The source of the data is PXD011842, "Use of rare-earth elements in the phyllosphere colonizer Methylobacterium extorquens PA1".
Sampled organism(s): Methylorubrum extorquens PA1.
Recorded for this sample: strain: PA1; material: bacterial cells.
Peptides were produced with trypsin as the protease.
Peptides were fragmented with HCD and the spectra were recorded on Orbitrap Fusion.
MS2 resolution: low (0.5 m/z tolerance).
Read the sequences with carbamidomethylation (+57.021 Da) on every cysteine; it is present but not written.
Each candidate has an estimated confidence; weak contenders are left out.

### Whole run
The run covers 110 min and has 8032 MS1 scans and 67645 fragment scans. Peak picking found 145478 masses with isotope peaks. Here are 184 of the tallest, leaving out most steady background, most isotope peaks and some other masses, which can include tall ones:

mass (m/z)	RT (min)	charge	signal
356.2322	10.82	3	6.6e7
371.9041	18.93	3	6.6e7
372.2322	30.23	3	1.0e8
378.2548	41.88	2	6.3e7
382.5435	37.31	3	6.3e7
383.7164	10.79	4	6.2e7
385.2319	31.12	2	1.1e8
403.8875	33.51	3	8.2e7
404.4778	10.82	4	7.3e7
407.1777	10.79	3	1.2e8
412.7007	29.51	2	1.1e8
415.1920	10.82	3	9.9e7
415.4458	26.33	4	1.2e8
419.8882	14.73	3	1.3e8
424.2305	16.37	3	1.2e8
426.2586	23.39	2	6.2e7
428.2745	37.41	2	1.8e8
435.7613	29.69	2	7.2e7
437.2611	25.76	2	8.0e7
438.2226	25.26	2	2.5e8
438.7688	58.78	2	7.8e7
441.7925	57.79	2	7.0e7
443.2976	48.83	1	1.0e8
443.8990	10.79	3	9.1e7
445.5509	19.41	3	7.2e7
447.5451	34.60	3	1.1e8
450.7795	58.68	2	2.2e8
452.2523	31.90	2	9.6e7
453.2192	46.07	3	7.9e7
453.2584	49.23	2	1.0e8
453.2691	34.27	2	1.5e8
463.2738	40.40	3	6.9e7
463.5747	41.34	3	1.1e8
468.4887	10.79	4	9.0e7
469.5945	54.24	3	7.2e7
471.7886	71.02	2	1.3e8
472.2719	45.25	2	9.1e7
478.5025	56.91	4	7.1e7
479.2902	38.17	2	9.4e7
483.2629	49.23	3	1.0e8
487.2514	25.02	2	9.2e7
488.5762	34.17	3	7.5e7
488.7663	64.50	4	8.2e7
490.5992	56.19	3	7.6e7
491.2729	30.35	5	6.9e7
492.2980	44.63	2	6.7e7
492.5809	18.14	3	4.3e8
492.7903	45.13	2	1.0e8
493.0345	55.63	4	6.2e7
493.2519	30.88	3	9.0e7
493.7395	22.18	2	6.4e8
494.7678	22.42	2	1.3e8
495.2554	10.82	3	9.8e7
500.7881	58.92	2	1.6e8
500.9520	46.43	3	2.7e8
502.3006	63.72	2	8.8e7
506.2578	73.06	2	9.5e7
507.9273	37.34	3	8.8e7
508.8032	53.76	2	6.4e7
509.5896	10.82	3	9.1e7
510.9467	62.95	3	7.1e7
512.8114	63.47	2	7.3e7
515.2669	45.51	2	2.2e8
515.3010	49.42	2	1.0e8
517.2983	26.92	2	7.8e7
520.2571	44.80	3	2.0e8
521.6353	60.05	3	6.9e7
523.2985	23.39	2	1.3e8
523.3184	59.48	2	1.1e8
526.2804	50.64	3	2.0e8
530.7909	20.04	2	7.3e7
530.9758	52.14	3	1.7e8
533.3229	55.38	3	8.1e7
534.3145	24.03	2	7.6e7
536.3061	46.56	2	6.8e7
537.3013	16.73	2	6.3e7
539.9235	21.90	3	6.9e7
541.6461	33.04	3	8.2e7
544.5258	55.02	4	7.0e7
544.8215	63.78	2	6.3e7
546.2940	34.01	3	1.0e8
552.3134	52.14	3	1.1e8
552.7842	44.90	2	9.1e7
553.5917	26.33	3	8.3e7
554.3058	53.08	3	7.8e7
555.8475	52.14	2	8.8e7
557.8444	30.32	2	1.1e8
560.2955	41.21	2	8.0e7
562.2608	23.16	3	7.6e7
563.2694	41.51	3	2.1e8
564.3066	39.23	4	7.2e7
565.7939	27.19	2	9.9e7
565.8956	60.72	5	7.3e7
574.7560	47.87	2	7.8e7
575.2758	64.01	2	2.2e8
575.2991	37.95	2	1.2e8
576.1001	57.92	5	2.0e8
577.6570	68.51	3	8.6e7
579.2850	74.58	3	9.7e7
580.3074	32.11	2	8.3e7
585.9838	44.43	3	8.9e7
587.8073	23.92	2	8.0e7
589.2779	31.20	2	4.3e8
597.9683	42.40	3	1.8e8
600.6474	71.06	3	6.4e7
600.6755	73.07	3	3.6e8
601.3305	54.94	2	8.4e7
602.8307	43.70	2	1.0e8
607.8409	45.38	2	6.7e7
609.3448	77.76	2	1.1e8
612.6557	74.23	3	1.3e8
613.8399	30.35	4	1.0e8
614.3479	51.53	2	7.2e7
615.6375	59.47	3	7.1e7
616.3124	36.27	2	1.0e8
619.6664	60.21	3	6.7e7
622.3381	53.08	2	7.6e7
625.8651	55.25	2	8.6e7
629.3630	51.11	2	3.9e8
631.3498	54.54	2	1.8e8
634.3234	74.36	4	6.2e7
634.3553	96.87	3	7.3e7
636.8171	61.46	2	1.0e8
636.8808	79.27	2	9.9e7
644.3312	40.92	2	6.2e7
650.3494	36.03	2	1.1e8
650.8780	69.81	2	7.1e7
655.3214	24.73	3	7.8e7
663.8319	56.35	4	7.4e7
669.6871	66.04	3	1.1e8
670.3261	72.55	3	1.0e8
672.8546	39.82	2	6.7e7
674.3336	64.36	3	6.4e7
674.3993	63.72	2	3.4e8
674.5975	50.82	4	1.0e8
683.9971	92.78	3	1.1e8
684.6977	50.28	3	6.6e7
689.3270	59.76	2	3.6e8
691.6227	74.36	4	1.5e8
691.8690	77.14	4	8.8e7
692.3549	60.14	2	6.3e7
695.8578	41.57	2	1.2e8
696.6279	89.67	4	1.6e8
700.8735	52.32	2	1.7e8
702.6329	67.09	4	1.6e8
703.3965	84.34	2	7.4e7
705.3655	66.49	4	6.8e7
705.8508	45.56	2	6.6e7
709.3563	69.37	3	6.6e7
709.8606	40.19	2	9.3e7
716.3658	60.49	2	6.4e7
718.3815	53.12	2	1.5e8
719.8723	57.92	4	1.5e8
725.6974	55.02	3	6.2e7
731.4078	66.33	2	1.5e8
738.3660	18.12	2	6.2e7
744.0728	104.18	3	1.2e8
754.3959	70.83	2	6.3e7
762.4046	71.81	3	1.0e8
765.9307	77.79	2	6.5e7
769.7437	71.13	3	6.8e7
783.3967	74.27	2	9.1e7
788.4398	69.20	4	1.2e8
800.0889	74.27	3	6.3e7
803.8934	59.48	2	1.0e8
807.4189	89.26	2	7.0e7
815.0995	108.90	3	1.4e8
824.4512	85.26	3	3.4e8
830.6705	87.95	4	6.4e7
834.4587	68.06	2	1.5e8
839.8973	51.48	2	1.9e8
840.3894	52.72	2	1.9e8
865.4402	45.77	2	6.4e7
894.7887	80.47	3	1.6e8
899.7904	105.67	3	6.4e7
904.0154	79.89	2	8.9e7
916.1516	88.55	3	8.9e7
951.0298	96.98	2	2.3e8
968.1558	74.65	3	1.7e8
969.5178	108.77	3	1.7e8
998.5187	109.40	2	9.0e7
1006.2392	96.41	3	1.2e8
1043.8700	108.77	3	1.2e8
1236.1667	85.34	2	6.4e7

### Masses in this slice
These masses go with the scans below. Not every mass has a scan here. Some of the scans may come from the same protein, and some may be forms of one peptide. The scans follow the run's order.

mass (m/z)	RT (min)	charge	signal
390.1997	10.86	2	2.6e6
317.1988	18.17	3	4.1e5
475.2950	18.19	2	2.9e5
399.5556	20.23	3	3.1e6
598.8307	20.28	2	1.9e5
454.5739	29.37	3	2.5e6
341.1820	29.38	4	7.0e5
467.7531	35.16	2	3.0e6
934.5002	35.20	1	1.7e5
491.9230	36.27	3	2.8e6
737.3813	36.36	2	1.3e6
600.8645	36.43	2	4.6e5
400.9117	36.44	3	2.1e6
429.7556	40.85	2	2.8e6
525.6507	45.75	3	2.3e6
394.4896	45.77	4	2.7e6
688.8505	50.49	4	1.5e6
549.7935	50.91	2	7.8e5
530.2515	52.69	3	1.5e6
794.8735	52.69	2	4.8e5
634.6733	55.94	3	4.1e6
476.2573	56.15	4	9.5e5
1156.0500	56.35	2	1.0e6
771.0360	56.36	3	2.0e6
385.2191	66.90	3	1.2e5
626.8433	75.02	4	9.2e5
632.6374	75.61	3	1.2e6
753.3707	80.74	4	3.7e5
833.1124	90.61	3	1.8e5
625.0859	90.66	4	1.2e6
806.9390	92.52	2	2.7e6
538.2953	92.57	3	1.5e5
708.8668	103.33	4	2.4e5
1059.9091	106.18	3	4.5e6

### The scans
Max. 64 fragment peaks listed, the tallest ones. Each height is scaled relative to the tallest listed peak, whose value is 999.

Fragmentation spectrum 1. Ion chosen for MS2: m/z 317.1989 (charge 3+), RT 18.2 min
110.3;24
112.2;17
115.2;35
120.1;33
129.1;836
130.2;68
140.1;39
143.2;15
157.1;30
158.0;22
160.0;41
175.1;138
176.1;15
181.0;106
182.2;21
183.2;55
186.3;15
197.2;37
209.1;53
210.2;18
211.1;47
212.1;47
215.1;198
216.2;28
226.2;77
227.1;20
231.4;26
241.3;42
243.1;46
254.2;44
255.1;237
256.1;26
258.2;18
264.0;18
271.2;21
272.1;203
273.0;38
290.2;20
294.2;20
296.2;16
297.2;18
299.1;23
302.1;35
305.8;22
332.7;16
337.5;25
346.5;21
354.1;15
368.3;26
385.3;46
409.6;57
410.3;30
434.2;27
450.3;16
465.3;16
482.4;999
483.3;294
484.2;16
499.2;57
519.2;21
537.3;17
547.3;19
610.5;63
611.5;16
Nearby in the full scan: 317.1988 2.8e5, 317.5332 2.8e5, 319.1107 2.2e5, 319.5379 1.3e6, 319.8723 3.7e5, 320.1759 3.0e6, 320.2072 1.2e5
Explained peaks:
ion	m/z
y1	175.1
y2	272.1
y3	385.3
y4	482.4
y5	610.5
y5++	305.8
b2	243.1
y1-H2O	157.1
y2-H2O	254.2
y2-NH3	255.1
y3-NH3	368.3
a2	215.1
y4 13C	483.3
y5 13C	611.5
Top hit: IEPKPLPR
Reliability: high

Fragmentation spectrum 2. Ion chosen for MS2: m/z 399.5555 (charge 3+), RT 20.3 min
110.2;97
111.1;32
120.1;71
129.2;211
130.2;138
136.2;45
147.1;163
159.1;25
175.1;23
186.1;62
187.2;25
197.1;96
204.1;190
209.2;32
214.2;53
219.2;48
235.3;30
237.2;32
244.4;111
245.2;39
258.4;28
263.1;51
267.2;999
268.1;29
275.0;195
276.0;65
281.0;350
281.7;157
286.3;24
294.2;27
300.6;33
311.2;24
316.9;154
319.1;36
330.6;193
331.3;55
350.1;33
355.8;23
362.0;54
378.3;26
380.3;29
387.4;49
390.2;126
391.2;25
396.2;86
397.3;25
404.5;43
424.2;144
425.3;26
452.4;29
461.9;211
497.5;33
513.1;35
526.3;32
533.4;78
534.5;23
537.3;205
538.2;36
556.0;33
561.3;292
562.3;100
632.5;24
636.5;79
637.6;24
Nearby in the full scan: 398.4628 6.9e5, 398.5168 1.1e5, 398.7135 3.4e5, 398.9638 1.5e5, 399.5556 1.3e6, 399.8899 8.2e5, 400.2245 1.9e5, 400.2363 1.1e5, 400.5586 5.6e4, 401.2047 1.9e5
Explained peaks:
ion	m/z
y1	147.1
y2	204.1
y3	275.0
y4	390.2
y5	537.3
b2	214.2
b3	311.2
b4	424.2
b5	561.3
b5++	281.0
b6++	330.6
b8++	461.9
b2-NH3	197.1
y1-H2O or y3-H2O++	129.2
immonium H	110.2
immonium F	120.1
y4 13C	391.2
b4 13C	425.3
y5 13C	538.2
b5 13C	562.3
Top hit: GRPLHVFDAGK
Reliability: high

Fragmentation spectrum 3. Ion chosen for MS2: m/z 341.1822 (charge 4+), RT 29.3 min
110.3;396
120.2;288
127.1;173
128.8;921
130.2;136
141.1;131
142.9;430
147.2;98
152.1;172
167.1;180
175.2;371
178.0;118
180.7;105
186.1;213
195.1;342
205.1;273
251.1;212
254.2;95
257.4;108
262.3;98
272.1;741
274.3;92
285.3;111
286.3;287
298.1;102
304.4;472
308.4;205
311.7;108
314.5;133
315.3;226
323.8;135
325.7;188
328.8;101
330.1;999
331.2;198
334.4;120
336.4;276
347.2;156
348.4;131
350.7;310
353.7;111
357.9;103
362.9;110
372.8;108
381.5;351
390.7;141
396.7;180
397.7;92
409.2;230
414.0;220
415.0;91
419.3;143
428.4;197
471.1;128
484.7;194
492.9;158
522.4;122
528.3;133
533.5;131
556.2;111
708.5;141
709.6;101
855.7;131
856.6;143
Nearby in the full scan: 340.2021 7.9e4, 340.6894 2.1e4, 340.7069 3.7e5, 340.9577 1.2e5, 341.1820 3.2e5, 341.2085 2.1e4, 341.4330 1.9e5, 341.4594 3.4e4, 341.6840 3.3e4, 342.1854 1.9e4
Explained peaks:
ion	m/z
y1	175.2
y2	272.1
y3	409.2
y4	522.4
y6	708.5
y7++	428.4
y9+++	350.7
a2	186.1
a3	285.3
b5++ or y2-H2O	254.2
immonium H	110.3
immonium F	120.2
Top hit: NVVGHFGELHPR
Reliability: high

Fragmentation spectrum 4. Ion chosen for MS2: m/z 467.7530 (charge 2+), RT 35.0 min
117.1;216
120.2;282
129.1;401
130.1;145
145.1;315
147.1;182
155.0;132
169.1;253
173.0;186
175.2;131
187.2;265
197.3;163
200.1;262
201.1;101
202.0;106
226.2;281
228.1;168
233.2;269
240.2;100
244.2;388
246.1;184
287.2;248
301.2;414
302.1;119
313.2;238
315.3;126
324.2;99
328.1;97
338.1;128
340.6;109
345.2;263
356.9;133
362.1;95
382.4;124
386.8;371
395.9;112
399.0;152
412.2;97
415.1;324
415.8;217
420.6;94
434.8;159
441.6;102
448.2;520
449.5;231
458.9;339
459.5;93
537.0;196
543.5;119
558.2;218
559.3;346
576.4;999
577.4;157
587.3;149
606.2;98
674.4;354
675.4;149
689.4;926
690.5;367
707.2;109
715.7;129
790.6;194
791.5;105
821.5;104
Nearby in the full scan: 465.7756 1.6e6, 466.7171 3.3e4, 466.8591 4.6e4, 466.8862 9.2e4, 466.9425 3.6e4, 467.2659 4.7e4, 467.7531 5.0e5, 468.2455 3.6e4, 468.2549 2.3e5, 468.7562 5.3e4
Explained peaks:
ion	m/z
y1	147.1
y2	244.2
y3	301.2
y4	448.2
y5	576.4
y6	689.4
y7	790.6
y7++	395.9
b2	145.1
b3	246.1
y1-H2O	129.1
y2-H2O	226.2
b3-H2O	228.1
a2	117.1
precursor-H2O++	458.9
immonium F	120.2
y5 13C	577.4
y6 13C	690.5
y7 13C	791.5
Top hit: SGTLQFGPK
Reliability: high

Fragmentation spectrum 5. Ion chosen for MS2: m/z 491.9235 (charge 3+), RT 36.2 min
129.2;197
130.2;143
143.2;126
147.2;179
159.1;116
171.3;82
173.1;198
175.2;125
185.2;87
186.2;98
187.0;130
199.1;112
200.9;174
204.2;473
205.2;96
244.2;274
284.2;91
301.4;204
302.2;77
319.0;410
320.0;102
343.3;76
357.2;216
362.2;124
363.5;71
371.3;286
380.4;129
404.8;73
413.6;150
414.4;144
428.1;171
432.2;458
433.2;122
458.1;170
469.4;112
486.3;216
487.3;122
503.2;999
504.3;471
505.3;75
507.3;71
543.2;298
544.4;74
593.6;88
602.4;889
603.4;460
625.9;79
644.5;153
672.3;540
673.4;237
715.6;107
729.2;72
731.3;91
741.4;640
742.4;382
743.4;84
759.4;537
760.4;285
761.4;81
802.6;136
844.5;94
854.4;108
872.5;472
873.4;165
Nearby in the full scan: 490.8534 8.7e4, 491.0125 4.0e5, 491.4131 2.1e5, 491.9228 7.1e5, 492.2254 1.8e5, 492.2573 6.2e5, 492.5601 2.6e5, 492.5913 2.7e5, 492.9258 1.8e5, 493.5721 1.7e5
Explained peaks:
ion	m/z
y1	147.2
y2	204.2
y3	319.0
y4	432.2
y5	503.2
y6	602.4
y7	715.6
y8	802.6
b3	357.2
b5	543.2
b6	672.3
b7	759.4
b7++	380.4
b8	872.5
y2-H2O	186.2
b7-H2O++	371.3
a1 or y1-H2O	129.2
y4 13C	433.2
b5 13C	544.4
y6 13C	603.4
b6 13C	673.4
b7 13C	760.4
b8 13C	873.4
Top hit: RAEEGESLVALDGK
Reliability: high

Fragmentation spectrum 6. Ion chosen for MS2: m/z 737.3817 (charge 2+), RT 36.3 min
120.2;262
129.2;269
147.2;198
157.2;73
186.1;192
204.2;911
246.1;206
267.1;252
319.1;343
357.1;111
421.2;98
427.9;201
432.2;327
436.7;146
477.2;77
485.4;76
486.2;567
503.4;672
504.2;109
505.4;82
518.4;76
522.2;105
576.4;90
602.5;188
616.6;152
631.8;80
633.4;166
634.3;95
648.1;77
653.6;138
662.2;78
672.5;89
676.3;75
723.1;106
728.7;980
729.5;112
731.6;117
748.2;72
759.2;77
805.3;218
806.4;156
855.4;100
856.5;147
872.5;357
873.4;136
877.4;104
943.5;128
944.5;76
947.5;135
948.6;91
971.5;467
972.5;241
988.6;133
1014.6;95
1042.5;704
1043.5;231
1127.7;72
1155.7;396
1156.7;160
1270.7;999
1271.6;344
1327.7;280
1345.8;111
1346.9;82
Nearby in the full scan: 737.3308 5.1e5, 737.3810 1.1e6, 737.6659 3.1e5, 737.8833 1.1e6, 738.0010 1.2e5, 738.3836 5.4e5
Same neutral mass as scan 5, at another charge and at about the same time. Shared peaks include scan 5's b7, b8, y1, y2, y3, y4, y5 and y6.
Explained peaks:
ion	m/z
y1	147.2
y2	204.2
y3	319.1
y4	432.2
y5	503.4
y6	602.5
y10	988.6
b3	357.1
b4	486.2
b6	672.5
b7	759.2
b8	872.5
b8++	436.7
b9	971.5
b10	1042.5
b11	1155.7
b12	1270.7
b13	1327.7
y2-H2O	186.1
y5-H2O	485.4
b8-NH3	855.4
b9-H2O++	477.2
a1	129.2
a9	943.5
a10	1014.6
a11	1127.7
precursor-H2O++	728.7
y5 13C	504.2
b8 13C	873.4
b9 13C	972.5
b10 13C	1043.5
b11 13C	1156.7
b12 13C	1271.6
Top hit: RAEEGESLVALDGK
Reliability: high

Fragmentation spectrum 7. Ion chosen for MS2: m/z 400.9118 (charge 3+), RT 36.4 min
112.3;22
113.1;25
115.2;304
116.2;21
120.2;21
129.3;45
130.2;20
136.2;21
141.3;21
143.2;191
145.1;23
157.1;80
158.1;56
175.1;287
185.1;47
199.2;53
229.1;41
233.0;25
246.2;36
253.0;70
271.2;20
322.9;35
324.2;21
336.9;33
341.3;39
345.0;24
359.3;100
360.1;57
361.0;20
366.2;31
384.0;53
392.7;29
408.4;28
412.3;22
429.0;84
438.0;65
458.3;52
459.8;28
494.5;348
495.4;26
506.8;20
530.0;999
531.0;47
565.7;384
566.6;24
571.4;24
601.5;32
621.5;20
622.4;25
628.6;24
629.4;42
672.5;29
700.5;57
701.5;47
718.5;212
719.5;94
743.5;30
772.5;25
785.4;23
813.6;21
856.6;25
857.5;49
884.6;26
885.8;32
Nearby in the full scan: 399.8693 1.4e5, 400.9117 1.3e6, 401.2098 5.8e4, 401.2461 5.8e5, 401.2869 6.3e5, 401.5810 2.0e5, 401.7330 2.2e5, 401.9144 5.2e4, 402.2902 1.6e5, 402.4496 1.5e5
Explained peaks:
ion	m/z
y1	175.1
y2	246.2
y3	359.3
y4	458.3
y5	621.5
y6	718.5
y8++	494.5
y9++	530.0
y10++	565.7
b2	143.2
b7	743.5
y1-H2O	157.1
y3-H2O	341.3
y7-H2O++	429.0
a2	115.2
immonium Y	136.2
y6 13C	719.5
Top hit: AAALRPYVIAR
Reliability: high

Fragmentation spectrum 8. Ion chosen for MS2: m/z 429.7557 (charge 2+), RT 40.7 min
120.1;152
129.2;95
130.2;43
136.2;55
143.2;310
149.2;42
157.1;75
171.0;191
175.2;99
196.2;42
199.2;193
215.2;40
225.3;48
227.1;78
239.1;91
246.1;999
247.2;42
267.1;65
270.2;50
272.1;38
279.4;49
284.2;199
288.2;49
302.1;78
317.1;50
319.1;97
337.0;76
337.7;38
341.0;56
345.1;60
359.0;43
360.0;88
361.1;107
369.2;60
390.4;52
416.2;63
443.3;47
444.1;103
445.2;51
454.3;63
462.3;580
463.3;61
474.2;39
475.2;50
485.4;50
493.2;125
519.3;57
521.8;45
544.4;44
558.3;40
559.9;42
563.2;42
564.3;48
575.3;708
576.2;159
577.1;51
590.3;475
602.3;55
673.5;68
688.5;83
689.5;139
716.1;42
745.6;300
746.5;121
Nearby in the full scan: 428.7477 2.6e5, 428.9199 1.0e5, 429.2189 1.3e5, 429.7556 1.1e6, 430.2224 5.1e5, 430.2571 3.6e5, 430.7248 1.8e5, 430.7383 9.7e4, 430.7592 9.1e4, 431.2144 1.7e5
Explained peaks:
ion	m/z
y1	175.2
y2	246.1
y3	361.1
y4	462.3
y5	575.3
y6	688.5
y7	745.6
b2	171.0
b3	284.2
y1-H2O	157.1
y5-NH3	558.3
a2	143.2
y4 13C	463.3
y5 13C	576.2
y7 13C	746.5
Top hit: LGIITDAR
Reliability: high

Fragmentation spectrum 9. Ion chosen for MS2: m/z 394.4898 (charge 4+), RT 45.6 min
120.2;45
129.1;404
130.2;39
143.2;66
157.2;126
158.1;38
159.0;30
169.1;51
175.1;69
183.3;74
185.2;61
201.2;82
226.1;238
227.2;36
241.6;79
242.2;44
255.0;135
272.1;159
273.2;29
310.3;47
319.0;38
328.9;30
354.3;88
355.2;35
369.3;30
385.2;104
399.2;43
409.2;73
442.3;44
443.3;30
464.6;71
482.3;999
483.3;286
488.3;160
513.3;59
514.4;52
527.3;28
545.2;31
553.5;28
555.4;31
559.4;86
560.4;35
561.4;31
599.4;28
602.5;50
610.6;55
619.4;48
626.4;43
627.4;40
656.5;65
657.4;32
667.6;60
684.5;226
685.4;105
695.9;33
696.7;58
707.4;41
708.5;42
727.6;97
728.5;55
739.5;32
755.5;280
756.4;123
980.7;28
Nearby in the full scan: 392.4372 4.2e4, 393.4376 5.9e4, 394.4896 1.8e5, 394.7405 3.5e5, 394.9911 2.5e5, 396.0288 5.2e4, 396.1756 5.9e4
Relative to scan 1, the neutral mass is about 625.36 Da heavier. Recurring here: scan 1's y1, y2, y3 and y4.
Explained peaks:
ion	m/z
y1	175.1
y2	272.1
y3	385.2
y4	482.3
y6	707.4
y6++	354.3
y9++	553.5
y11++	667.6
y12++	695.9
y13+++	488.3
b2	185.2
b3	242.2
b6	626.4
b7	739.5
y2-NH3	255.0
a2 or y1-H2O	157.2
Top hit: IAGLDRIEPKPLPR
Reliability: high

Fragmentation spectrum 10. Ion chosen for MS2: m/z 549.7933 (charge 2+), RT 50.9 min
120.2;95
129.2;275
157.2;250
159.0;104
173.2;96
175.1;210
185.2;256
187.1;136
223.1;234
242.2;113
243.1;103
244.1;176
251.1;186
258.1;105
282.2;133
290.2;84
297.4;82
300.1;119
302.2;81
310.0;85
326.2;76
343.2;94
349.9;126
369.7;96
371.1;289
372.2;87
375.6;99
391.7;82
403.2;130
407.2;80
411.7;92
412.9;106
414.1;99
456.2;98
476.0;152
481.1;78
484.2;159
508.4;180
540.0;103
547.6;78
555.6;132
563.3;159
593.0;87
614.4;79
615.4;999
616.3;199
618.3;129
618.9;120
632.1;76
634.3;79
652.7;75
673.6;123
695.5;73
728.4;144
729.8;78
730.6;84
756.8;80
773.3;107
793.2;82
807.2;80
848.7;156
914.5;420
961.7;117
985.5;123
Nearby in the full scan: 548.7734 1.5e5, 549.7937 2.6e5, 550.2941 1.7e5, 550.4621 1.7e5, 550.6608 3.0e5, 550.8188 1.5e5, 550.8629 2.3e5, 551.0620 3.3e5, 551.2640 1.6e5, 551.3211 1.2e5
Explained peaks:
ion	m/z
y1	175.1
y2	290.2
y3	403.2
y5	615.4
y6	728.4
y8	914.5
y9	985.5
b2	185.2
b3	242.2
b4	371.1
b5	484.2
b6-H2O	563.3
a2	157.2
a4	343.2
b4 13C	372.2
y5 13C	616.3
Top hit: IAGEIPDLDR
Reliability: high

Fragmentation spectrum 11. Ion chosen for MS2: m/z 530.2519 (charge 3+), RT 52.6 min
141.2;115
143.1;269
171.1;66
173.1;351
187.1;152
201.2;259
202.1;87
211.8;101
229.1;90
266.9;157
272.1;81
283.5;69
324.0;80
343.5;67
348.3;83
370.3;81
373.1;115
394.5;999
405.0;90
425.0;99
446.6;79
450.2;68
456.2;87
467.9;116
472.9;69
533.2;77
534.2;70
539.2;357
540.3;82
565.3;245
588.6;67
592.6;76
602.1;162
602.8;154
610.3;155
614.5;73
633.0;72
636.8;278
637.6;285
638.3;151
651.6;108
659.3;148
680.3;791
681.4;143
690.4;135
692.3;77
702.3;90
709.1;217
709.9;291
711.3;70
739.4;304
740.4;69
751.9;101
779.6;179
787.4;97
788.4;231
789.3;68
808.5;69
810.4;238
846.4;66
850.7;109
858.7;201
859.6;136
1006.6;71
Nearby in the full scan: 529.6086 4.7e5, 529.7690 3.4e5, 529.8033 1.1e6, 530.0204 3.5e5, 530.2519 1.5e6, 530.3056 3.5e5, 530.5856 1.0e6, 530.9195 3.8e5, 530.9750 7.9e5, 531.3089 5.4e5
Explained peaks:
ion	m/z
y5	565.3
y5++	283.5
y6	680.3
y7	779.6
b5	539.2
b6	610.3
b7	739.4
b7++	370.3
b8	810.4
y2-NH3	201.2
b4-H2O	450.2
b10-H2O	1006.6
b5 13C	540.3
y6 13C	681.4
b7 13C	740.4
Top hit: HWSGAAEAVDAFEAK
Reliability: high

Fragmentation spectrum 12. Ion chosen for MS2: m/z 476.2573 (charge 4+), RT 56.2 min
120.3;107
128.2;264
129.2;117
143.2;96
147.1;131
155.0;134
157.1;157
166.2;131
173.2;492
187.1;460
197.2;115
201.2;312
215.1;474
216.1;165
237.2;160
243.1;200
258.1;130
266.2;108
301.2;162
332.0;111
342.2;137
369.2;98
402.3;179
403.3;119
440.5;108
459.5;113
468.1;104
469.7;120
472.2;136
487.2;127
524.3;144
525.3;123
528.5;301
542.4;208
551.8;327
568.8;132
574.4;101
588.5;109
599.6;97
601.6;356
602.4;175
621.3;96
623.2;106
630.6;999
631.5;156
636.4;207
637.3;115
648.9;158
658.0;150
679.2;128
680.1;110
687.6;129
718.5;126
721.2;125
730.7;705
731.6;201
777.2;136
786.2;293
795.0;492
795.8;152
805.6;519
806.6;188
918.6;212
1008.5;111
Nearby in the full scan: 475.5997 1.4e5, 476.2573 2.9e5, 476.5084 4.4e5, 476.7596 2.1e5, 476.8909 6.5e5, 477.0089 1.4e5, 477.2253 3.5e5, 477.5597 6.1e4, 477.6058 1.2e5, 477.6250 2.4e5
Explained peaks:
ion	m/z
y1	147.1
y3	402.3
y5	574.4
y7	718.5
y8	805.6
y9	918.6
y10++	528.5
y12++	630.6
y14++	730.7
y15++	795.0
b2	201.2
a2	173.2
y11++ or y17+++	601.6
b12++ or y12-H2O++	621.3
immonium F	120.3
y8 13C	806.6
Top hit: VTLESLGFHISGSGDRVK
Reliability: high

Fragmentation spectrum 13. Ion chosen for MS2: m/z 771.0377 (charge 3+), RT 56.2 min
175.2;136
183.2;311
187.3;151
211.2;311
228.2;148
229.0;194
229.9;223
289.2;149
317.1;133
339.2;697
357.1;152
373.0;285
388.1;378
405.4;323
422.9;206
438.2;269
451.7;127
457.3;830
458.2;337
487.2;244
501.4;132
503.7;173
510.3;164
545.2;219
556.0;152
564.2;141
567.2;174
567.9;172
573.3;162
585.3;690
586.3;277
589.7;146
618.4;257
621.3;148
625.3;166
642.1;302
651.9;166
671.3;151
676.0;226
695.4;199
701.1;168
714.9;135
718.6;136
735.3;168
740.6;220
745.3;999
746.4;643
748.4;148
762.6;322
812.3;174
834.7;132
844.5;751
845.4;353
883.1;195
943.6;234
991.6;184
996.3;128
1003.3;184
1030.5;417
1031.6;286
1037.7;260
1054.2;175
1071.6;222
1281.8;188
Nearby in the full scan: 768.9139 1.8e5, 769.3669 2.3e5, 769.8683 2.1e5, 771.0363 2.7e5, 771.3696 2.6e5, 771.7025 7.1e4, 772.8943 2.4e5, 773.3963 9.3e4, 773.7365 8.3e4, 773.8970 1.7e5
Explained peaks:
ion	m/z
y1	175.2
y4	457.3
y6	585.3
y7	745.3
y8	844.5
y8++	422.9
y9	943.6
y10	1071.6
y12	1281.8
b3	388.1
b4	487.2
b10	1030.5
b11++	564.2
y2-H2O	228.2
y5-H2O	510.3
b13-H2O++	676.0
y4 13C	458.2
y6 13C	586.3
b10 13C	1031.6
Top hit: VCQVDAGDGQPLQVVCGAPNAR
Reliability: high

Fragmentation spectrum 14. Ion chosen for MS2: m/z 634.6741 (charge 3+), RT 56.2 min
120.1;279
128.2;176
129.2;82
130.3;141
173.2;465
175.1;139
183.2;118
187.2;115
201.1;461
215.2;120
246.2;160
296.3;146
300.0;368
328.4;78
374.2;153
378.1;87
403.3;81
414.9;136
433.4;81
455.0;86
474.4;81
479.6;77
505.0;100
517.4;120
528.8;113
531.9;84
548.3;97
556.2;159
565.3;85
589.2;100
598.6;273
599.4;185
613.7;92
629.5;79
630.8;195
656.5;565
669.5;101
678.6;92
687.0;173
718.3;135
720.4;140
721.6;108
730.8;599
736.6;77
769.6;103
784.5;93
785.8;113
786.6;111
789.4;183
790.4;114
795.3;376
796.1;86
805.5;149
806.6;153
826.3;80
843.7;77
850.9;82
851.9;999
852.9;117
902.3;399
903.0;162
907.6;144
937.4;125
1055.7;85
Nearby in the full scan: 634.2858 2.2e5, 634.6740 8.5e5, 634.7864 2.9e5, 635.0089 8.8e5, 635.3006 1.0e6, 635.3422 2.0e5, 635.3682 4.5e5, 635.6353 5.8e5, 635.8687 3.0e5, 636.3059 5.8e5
The same neutral mass as scan 12, at another charge and at about the same time. The peaks in common include scan 12's b2, y7, y8, y12++, y14++ and y15++.
Explained peaks:
ion	m/z
y2	246.2
y4	517.4
y7	718.3
y8	805.5
y8++	403.3
y10	1055.7
y12++	630.8
y13++	687.0
y14++	730.8
y15++	795.3
y16++	851.9
y17++	902.3
b2	201.1
y5-H2O	556.2
b2-H2O	183.2
a2	173.2
immonium F	120.1
Top hit: VTLESLGFHISGSGDRVK
Reliability: high

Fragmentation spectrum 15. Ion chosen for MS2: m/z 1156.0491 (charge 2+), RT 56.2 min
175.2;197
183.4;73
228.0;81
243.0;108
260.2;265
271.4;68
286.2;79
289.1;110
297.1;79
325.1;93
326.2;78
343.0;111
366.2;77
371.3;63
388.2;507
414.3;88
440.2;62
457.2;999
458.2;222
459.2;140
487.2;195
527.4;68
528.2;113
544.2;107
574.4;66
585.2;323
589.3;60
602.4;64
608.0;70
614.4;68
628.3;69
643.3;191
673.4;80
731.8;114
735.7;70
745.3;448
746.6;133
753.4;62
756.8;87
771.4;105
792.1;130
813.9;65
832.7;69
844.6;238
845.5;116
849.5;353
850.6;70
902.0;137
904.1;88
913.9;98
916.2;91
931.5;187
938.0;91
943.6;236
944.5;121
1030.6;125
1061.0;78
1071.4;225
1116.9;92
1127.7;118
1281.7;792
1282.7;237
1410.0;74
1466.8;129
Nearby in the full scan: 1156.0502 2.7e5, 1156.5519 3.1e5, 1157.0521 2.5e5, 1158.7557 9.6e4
Same neutral mass as scan 13, in a different charge state and at about the same time. Recurring here: scan 13's y1, y4, y6, y7, y8, y9, y10 and y12.
Explained peaks:
ion	m/z
y1	175.2
y4	457.2
y5	528.2
y6	585.2
y7	745.3
y8	844.6
y9	943.6
y10	1071.4
y12	1281.7
y13	1410.0
y14	1466.8
b2	260.2
b3	388.2
b4	487.2
b5	602.4
b6	673.4
b10	1030.6
b11	1127.7
y4-NH3	440.2
y18-H2O++	904.1
b3-NH3	371.3
a5	574.4
y4 13C	458.2
y9 13C	944.5
y12 13C	1282.7
Top hit: VCQVDAGDGQPLQVVCGAPNAR
Reliability: high

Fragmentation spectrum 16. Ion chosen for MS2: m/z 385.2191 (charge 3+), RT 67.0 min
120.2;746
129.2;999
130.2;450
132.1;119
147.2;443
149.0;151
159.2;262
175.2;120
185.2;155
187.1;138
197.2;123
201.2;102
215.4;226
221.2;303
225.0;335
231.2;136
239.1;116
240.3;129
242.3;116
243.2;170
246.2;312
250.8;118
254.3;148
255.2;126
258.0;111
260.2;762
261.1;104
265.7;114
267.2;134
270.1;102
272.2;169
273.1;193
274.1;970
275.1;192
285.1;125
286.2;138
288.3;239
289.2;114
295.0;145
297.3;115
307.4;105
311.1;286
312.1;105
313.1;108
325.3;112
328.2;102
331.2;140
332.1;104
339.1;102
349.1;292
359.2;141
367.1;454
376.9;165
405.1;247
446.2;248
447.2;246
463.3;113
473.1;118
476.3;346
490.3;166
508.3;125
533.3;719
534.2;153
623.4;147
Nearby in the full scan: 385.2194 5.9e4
Explained peaks:
ion	m/z
y1	147.2
y3	446.2
y4	533.3
y4++	267.2
b4	508.3
y1-H2O	129.2
y2-NH3 or b2-NH3	243.2
b2 or y2	260.2
immonium F	120.2
immonium W	159.2
y4 13C	534.2
Top hit: MKFTLSWLK
Reliability: fairly high

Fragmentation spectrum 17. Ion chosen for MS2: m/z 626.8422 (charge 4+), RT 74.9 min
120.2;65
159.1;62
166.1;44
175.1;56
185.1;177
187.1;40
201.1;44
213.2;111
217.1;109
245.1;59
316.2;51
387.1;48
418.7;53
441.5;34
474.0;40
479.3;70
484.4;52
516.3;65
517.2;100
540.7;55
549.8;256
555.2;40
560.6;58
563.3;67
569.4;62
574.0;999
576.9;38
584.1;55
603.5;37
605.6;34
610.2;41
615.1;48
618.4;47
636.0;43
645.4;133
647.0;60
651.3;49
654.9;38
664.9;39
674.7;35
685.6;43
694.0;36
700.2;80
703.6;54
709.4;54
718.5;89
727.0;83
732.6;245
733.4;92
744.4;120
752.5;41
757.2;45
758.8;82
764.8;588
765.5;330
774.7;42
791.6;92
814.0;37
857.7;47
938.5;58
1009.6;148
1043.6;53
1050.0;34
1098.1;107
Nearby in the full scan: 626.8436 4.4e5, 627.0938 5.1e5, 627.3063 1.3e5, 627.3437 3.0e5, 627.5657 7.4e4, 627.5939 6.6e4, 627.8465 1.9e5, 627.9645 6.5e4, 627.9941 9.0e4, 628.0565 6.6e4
Explained peaks:
ion	m/z
y1	175.1
y4	516.3
y5	645.4
y6	744.4
y7	857.7
y9	1043.6
y18+++	700.2
y19++	1098.1
y19+++	732.6
y20+++	764.8
b2	213.2
b10++	574.0
a2	185.1
y20-H2O+++ or b14-NH3++	758.8
immonium W	159.1
Top hit: VLPPSWRPDVEGKADLVEEIVR
Reliability: high

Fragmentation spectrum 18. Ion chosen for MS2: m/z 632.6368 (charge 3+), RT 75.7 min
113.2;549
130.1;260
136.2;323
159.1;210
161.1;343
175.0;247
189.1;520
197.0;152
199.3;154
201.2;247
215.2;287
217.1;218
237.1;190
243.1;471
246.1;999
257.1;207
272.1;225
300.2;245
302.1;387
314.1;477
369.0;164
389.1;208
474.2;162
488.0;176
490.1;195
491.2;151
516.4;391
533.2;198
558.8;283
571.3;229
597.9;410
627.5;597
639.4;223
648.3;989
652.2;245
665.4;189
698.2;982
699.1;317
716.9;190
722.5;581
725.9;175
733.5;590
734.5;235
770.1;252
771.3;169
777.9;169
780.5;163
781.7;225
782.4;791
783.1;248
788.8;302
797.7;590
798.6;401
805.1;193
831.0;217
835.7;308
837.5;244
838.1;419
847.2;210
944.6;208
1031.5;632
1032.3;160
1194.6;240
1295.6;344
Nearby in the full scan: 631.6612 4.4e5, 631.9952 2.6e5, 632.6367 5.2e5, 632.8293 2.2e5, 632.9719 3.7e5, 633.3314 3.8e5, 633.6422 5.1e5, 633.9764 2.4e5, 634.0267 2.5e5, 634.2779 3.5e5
Explained peaks:
ion	m/z
y1	175.0
y2	246.1
y4	490.1
y5	627.5
y5++	314.1
y8	944.6
y9	1031.5
y9++	516.4
y10	1194.6
y10++	597.9
y11	1295.6
y11++	648.3
y13++	733.5
b2	189.1
b3	302.1
y11-H2O++	639.4
a2	161.1
a5	474.2
y6 or y12++	698.2
y14++ or y7	797.7
immonium Y	136.2
Top hit: GMLEAVTYSFVAHEDAR
Reliability: high

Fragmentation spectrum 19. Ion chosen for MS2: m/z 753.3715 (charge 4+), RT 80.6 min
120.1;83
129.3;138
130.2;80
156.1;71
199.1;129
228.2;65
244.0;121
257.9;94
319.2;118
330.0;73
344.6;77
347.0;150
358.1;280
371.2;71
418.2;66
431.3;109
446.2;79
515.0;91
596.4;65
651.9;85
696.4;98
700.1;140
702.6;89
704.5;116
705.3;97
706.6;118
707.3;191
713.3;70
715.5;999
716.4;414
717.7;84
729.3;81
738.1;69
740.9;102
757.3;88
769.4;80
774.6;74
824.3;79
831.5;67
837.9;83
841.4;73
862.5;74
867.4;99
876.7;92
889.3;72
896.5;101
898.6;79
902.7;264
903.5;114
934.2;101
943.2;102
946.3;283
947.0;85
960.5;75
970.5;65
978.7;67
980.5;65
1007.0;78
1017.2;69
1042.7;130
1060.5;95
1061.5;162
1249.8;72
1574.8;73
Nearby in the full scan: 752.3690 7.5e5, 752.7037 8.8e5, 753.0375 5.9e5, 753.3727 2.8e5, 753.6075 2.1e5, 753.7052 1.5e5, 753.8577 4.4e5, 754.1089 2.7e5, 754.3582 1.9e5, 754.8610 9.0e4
Explained peaks: nothing assigned
Top hit: no peptide assigned

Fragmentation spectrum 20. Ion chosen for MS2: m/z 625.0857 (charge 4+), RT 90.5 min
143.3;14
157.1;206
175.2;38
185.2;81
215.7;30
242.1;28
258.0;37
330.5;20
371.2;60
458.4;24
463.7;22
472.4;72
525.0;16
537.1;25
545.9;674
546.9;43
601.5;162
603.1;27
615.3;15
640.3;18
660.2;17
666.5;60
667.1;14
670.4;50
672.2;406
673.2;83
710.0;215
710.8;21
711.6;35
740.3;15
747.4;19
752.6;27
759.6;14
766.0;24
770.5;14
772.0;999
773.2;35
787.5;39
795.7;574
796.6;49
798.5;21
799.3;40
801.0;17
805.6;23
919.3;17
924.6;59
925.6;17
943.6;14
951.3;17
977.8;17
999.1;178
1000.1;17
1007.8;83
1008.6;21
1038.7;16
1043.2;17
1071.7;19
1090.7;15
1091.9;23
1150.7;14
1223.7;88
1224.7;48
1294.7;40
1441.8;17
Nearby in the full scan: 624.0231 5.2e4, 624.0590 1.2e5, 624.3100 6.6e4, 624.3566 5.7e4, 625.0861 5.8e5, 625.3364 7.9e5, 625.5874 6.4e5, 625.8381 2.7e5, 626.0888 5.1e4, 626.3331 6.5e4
Against scan 10, the neutral mass is about 1398.74 Da heavier. Recurring here: scan 10's b2, b3, b4 and y1.
Explained peaks:
ion	m/z
y1	175.2
y3++	215.7
y7++	472.4
y8++	545.9
y12++	787.5
y14+++	601.5
y16++	1007.8
y16+++	672.2
y19+++	772.0
y20+++	795.7
b2	185.2
b3	242.1
b4	371.2
b9	924.6
a2 or y1-H2O	157.1
b9 13C	925.6
Top hit: IAGEIPDLDRVIDFPWTEVRR
Reliability: high

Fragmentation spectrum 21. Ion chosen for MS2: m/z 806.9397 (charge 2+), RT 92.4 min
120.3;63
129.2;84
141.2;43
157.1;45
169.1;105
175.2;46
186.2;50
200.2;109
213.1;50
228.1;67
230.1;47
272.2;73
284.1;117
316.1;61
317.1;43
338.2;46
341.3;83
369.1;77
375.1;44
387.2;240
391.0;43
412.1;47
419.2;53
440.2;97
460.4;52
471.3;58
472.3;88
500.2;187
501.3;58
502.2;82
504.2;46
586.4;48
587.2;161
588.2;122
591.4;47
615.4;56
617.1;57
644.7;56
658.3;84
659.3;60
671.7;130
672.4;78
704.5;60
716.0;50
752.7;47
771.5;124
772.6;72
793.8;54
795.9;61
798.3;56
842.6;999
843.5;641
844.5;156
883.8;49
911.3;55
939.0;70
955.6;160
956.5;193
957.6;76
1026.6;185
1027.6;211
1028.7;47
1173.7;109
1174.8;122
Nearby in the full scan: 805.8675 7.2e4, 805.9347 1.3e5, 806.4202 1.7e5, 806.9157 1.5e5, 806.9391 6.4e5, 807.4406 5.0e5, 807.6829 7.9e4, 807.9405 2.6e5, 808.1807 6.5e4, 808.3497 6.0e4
Explained peaks:
ion	m/z
y1	175.2
y4	460.4
y8	842.6
y9	955.6
y10	1026.6
y11	1173.7
y13++	671.7
b3	272.2
b4	369.1
b5	440.2
b6	587.2
b7	658.3
b8	771.5
a2	129.2
a4	341.3
immonium F	120.3
b8 13C	772.6
y8 13C	843.5
Top hit: GVDPAFALPGLDLATR
Reliability: high

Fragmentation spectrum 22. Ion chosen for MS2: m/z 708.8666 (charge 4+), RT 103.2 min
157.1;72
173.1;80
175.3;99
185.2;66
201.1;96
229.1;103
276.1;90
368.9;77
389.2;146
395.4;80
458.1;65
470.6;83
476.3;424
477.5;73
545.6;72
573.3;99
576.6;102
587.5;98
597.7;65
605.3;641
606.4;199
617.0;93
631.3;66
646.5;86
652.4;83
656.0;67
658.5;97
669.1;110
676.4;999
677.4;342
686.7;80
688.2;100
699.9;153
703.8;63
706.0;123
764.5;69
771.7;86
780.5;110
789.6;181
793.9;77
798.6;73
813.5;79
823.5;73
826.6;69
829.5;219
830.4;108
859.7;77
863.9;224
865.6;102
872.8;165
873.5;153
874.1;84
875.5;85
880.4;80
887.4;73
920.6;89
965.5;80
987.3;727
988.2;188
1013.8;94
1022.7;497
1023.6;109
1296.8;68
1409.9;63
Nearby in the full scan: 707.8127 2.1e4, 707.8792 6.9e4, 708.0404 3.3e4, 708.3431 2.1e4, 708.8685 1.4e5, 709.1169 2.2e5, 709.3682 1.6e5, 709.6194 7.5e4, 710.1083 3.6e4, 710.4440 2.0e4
Explained peaks:
ion	m/z
y1	175.3
y2	276.1
y3	389.2
y4	476.3
y5	605.3
y6	676.4
y7	789.6
y7++	395.4
y13++	688.2
b13++	793.9
b14++	829.5
b15++	872.8
b17++	987.3
b18++	1022.7
y1-H2O	157.1
b15-H2O++	863.9
b16-H2O++	920.6
b17+++ or y6-H2O	658.5
y4 13C	477.5
y5 13C	606.4
y6 13C	677.4
Top hit: FTLSWLKDHLDTEASLDAIAESLTR
Reliability: high

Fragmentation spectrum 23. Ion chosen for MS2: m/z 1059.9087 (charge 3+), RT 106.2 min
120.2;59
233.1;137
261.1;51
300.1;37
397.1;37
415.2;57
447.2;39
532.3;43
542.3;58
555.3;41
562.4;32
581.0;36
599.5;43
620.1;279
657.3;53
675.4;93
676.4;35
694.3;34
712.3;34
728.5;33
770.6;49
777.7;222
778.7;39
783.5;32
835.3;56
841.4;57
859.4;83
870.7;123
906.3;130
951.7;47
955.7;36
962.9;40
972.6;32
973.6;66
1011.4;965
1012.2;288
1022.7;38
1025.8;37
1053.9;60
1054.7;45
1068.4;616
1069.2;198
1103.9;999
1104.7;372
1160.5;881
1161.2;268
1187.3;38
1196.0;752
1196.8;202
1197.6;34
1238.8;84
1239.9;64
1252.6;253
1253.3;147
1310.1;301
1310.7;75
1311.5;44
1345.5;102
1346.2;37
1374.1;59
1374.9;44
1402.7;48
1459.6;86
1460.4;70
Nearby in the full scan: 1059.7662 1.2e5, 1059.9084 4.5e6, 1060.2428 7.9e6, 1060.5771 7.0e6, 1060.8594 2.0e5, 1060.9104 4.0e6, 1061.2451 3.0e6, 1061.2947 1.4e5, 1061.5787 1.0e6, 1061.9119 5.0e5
Explained peaks:
ion	m/z
y5	555.3
y9	951.7
y11	1238.8
y11++	620.1
y14++	777.7
y16++	870.7
y17++	906.3
y18++	962.9
y19++	1011.4
y20++	1068.4
y21++	1103.9
y22++	1160.5
y23++	1196.0
y24++	1252.6
y25++	1310.1
y26++	1345.5
y27++	1374.1
y30++	1459.6
b2	261.1
b8	675.4
b10	859.4
b11	972.6
b7-H2O	542.3
b8-H2O	657.3
b10-H2O	841.4
a2	233.1
a7	532.3
immonium F	120.2
b8 13C	676.4
y11 13C	1239.9
Top hit: LFGGGGADLALANPIAADLSDMRPSLVPGLLR
Reliability: high

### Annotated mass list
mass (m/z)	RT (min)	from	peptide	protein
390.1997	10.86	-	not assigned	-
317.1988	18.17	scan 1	IEPKPLPR	pheT
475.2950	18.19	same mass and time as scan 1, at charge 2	IEPKPLPR	pheT
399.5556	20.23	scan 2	GRPLHVFDAGK	a variant or close relative of pheT
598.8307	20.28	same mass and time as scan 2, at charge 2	GRPLHVFDAGK	a variant or close relative of pheT
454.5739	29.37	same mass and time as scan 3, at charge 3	NVVGHFGELHPR	pheT
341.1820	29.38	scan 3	NVVGHFGELHPR	pheT
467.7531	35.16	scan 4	SGTLQFGPK	pheT
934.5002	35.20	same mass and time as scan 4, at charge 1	SGTLQFGPK	pheT
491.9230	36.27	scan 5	RAEEGESLVALDGK	pheT
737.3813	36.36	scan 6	RAEEGESLVALDGK	pheT
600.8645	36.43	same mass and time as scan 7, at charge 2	AAALRPYVIAR	pheT
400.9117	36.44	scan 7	AAALRPYVIAR	pheT
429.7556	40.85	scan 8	LGIITDAR	pheT
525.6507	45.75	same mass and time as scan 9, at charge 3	IAGLDRIEPKPLPR	pheT
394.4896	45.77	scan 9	IAGLDRIEPKPLPR	pheT
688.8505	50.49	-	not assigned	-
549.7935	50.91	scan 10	IAGEIPDLDR	pheT
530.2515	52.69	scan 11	HWSGAAEAVDAFEAK	pheT
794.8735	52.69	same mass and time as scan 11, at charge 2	HWSGAAEAVDAFEAK	pheT
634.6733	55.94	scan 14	VTLESLGFHISGSGDRVK	pheT
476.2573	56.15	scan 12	VTLESLGFHISGSGDRVK	pheT
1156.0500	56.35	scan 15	VCQVDAGDGQPLQVVCGAPNAR	pheT
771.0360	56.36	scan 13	VCQVDAGDGQPLQVVCGAPNAR	pheT
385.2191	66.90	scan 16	MKFTLSWLK	pheT
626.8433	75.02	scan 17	VLPPSWRPDVEGKADLVEEIVR	pheT
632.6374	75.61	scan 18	GMLEAVTYSFVAHEDAR	pheT
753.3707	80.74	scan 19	not assigned	-
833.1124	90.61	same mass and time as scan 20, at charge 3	IAGEIPDLDRVIDFPWTEVRR	pheT
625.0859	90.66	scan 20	IAGEIPDLDRVIDFPWTEVRR	pheT
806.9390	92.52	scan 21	GVDPAFALPGLDLATR	a variant or close relative of pheT
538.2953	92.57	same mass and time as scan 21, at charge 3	GVDPAFALPGLDLATR	a variant or close relative of pheT
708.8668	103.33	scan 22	FTLSWLKDHLDTEASLDAIAESLTR	pheT
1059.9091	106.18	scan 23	LFGGGGADLALANPIAADLSDMRPSLVPGLLR	pheT

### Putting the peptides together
- Scans 1, 2, 3, 4, 5, 6, 7, 8, 9, 10, 11, 12, 13, 14, 15, 16, 17, 18, 20, 21, 22 and 23: 19 peptides of Phenylalanine--tRNA ligase beta subunit (pheT, A0AAX3WMI9, Methylorubrum extorquens) or of its close relatives.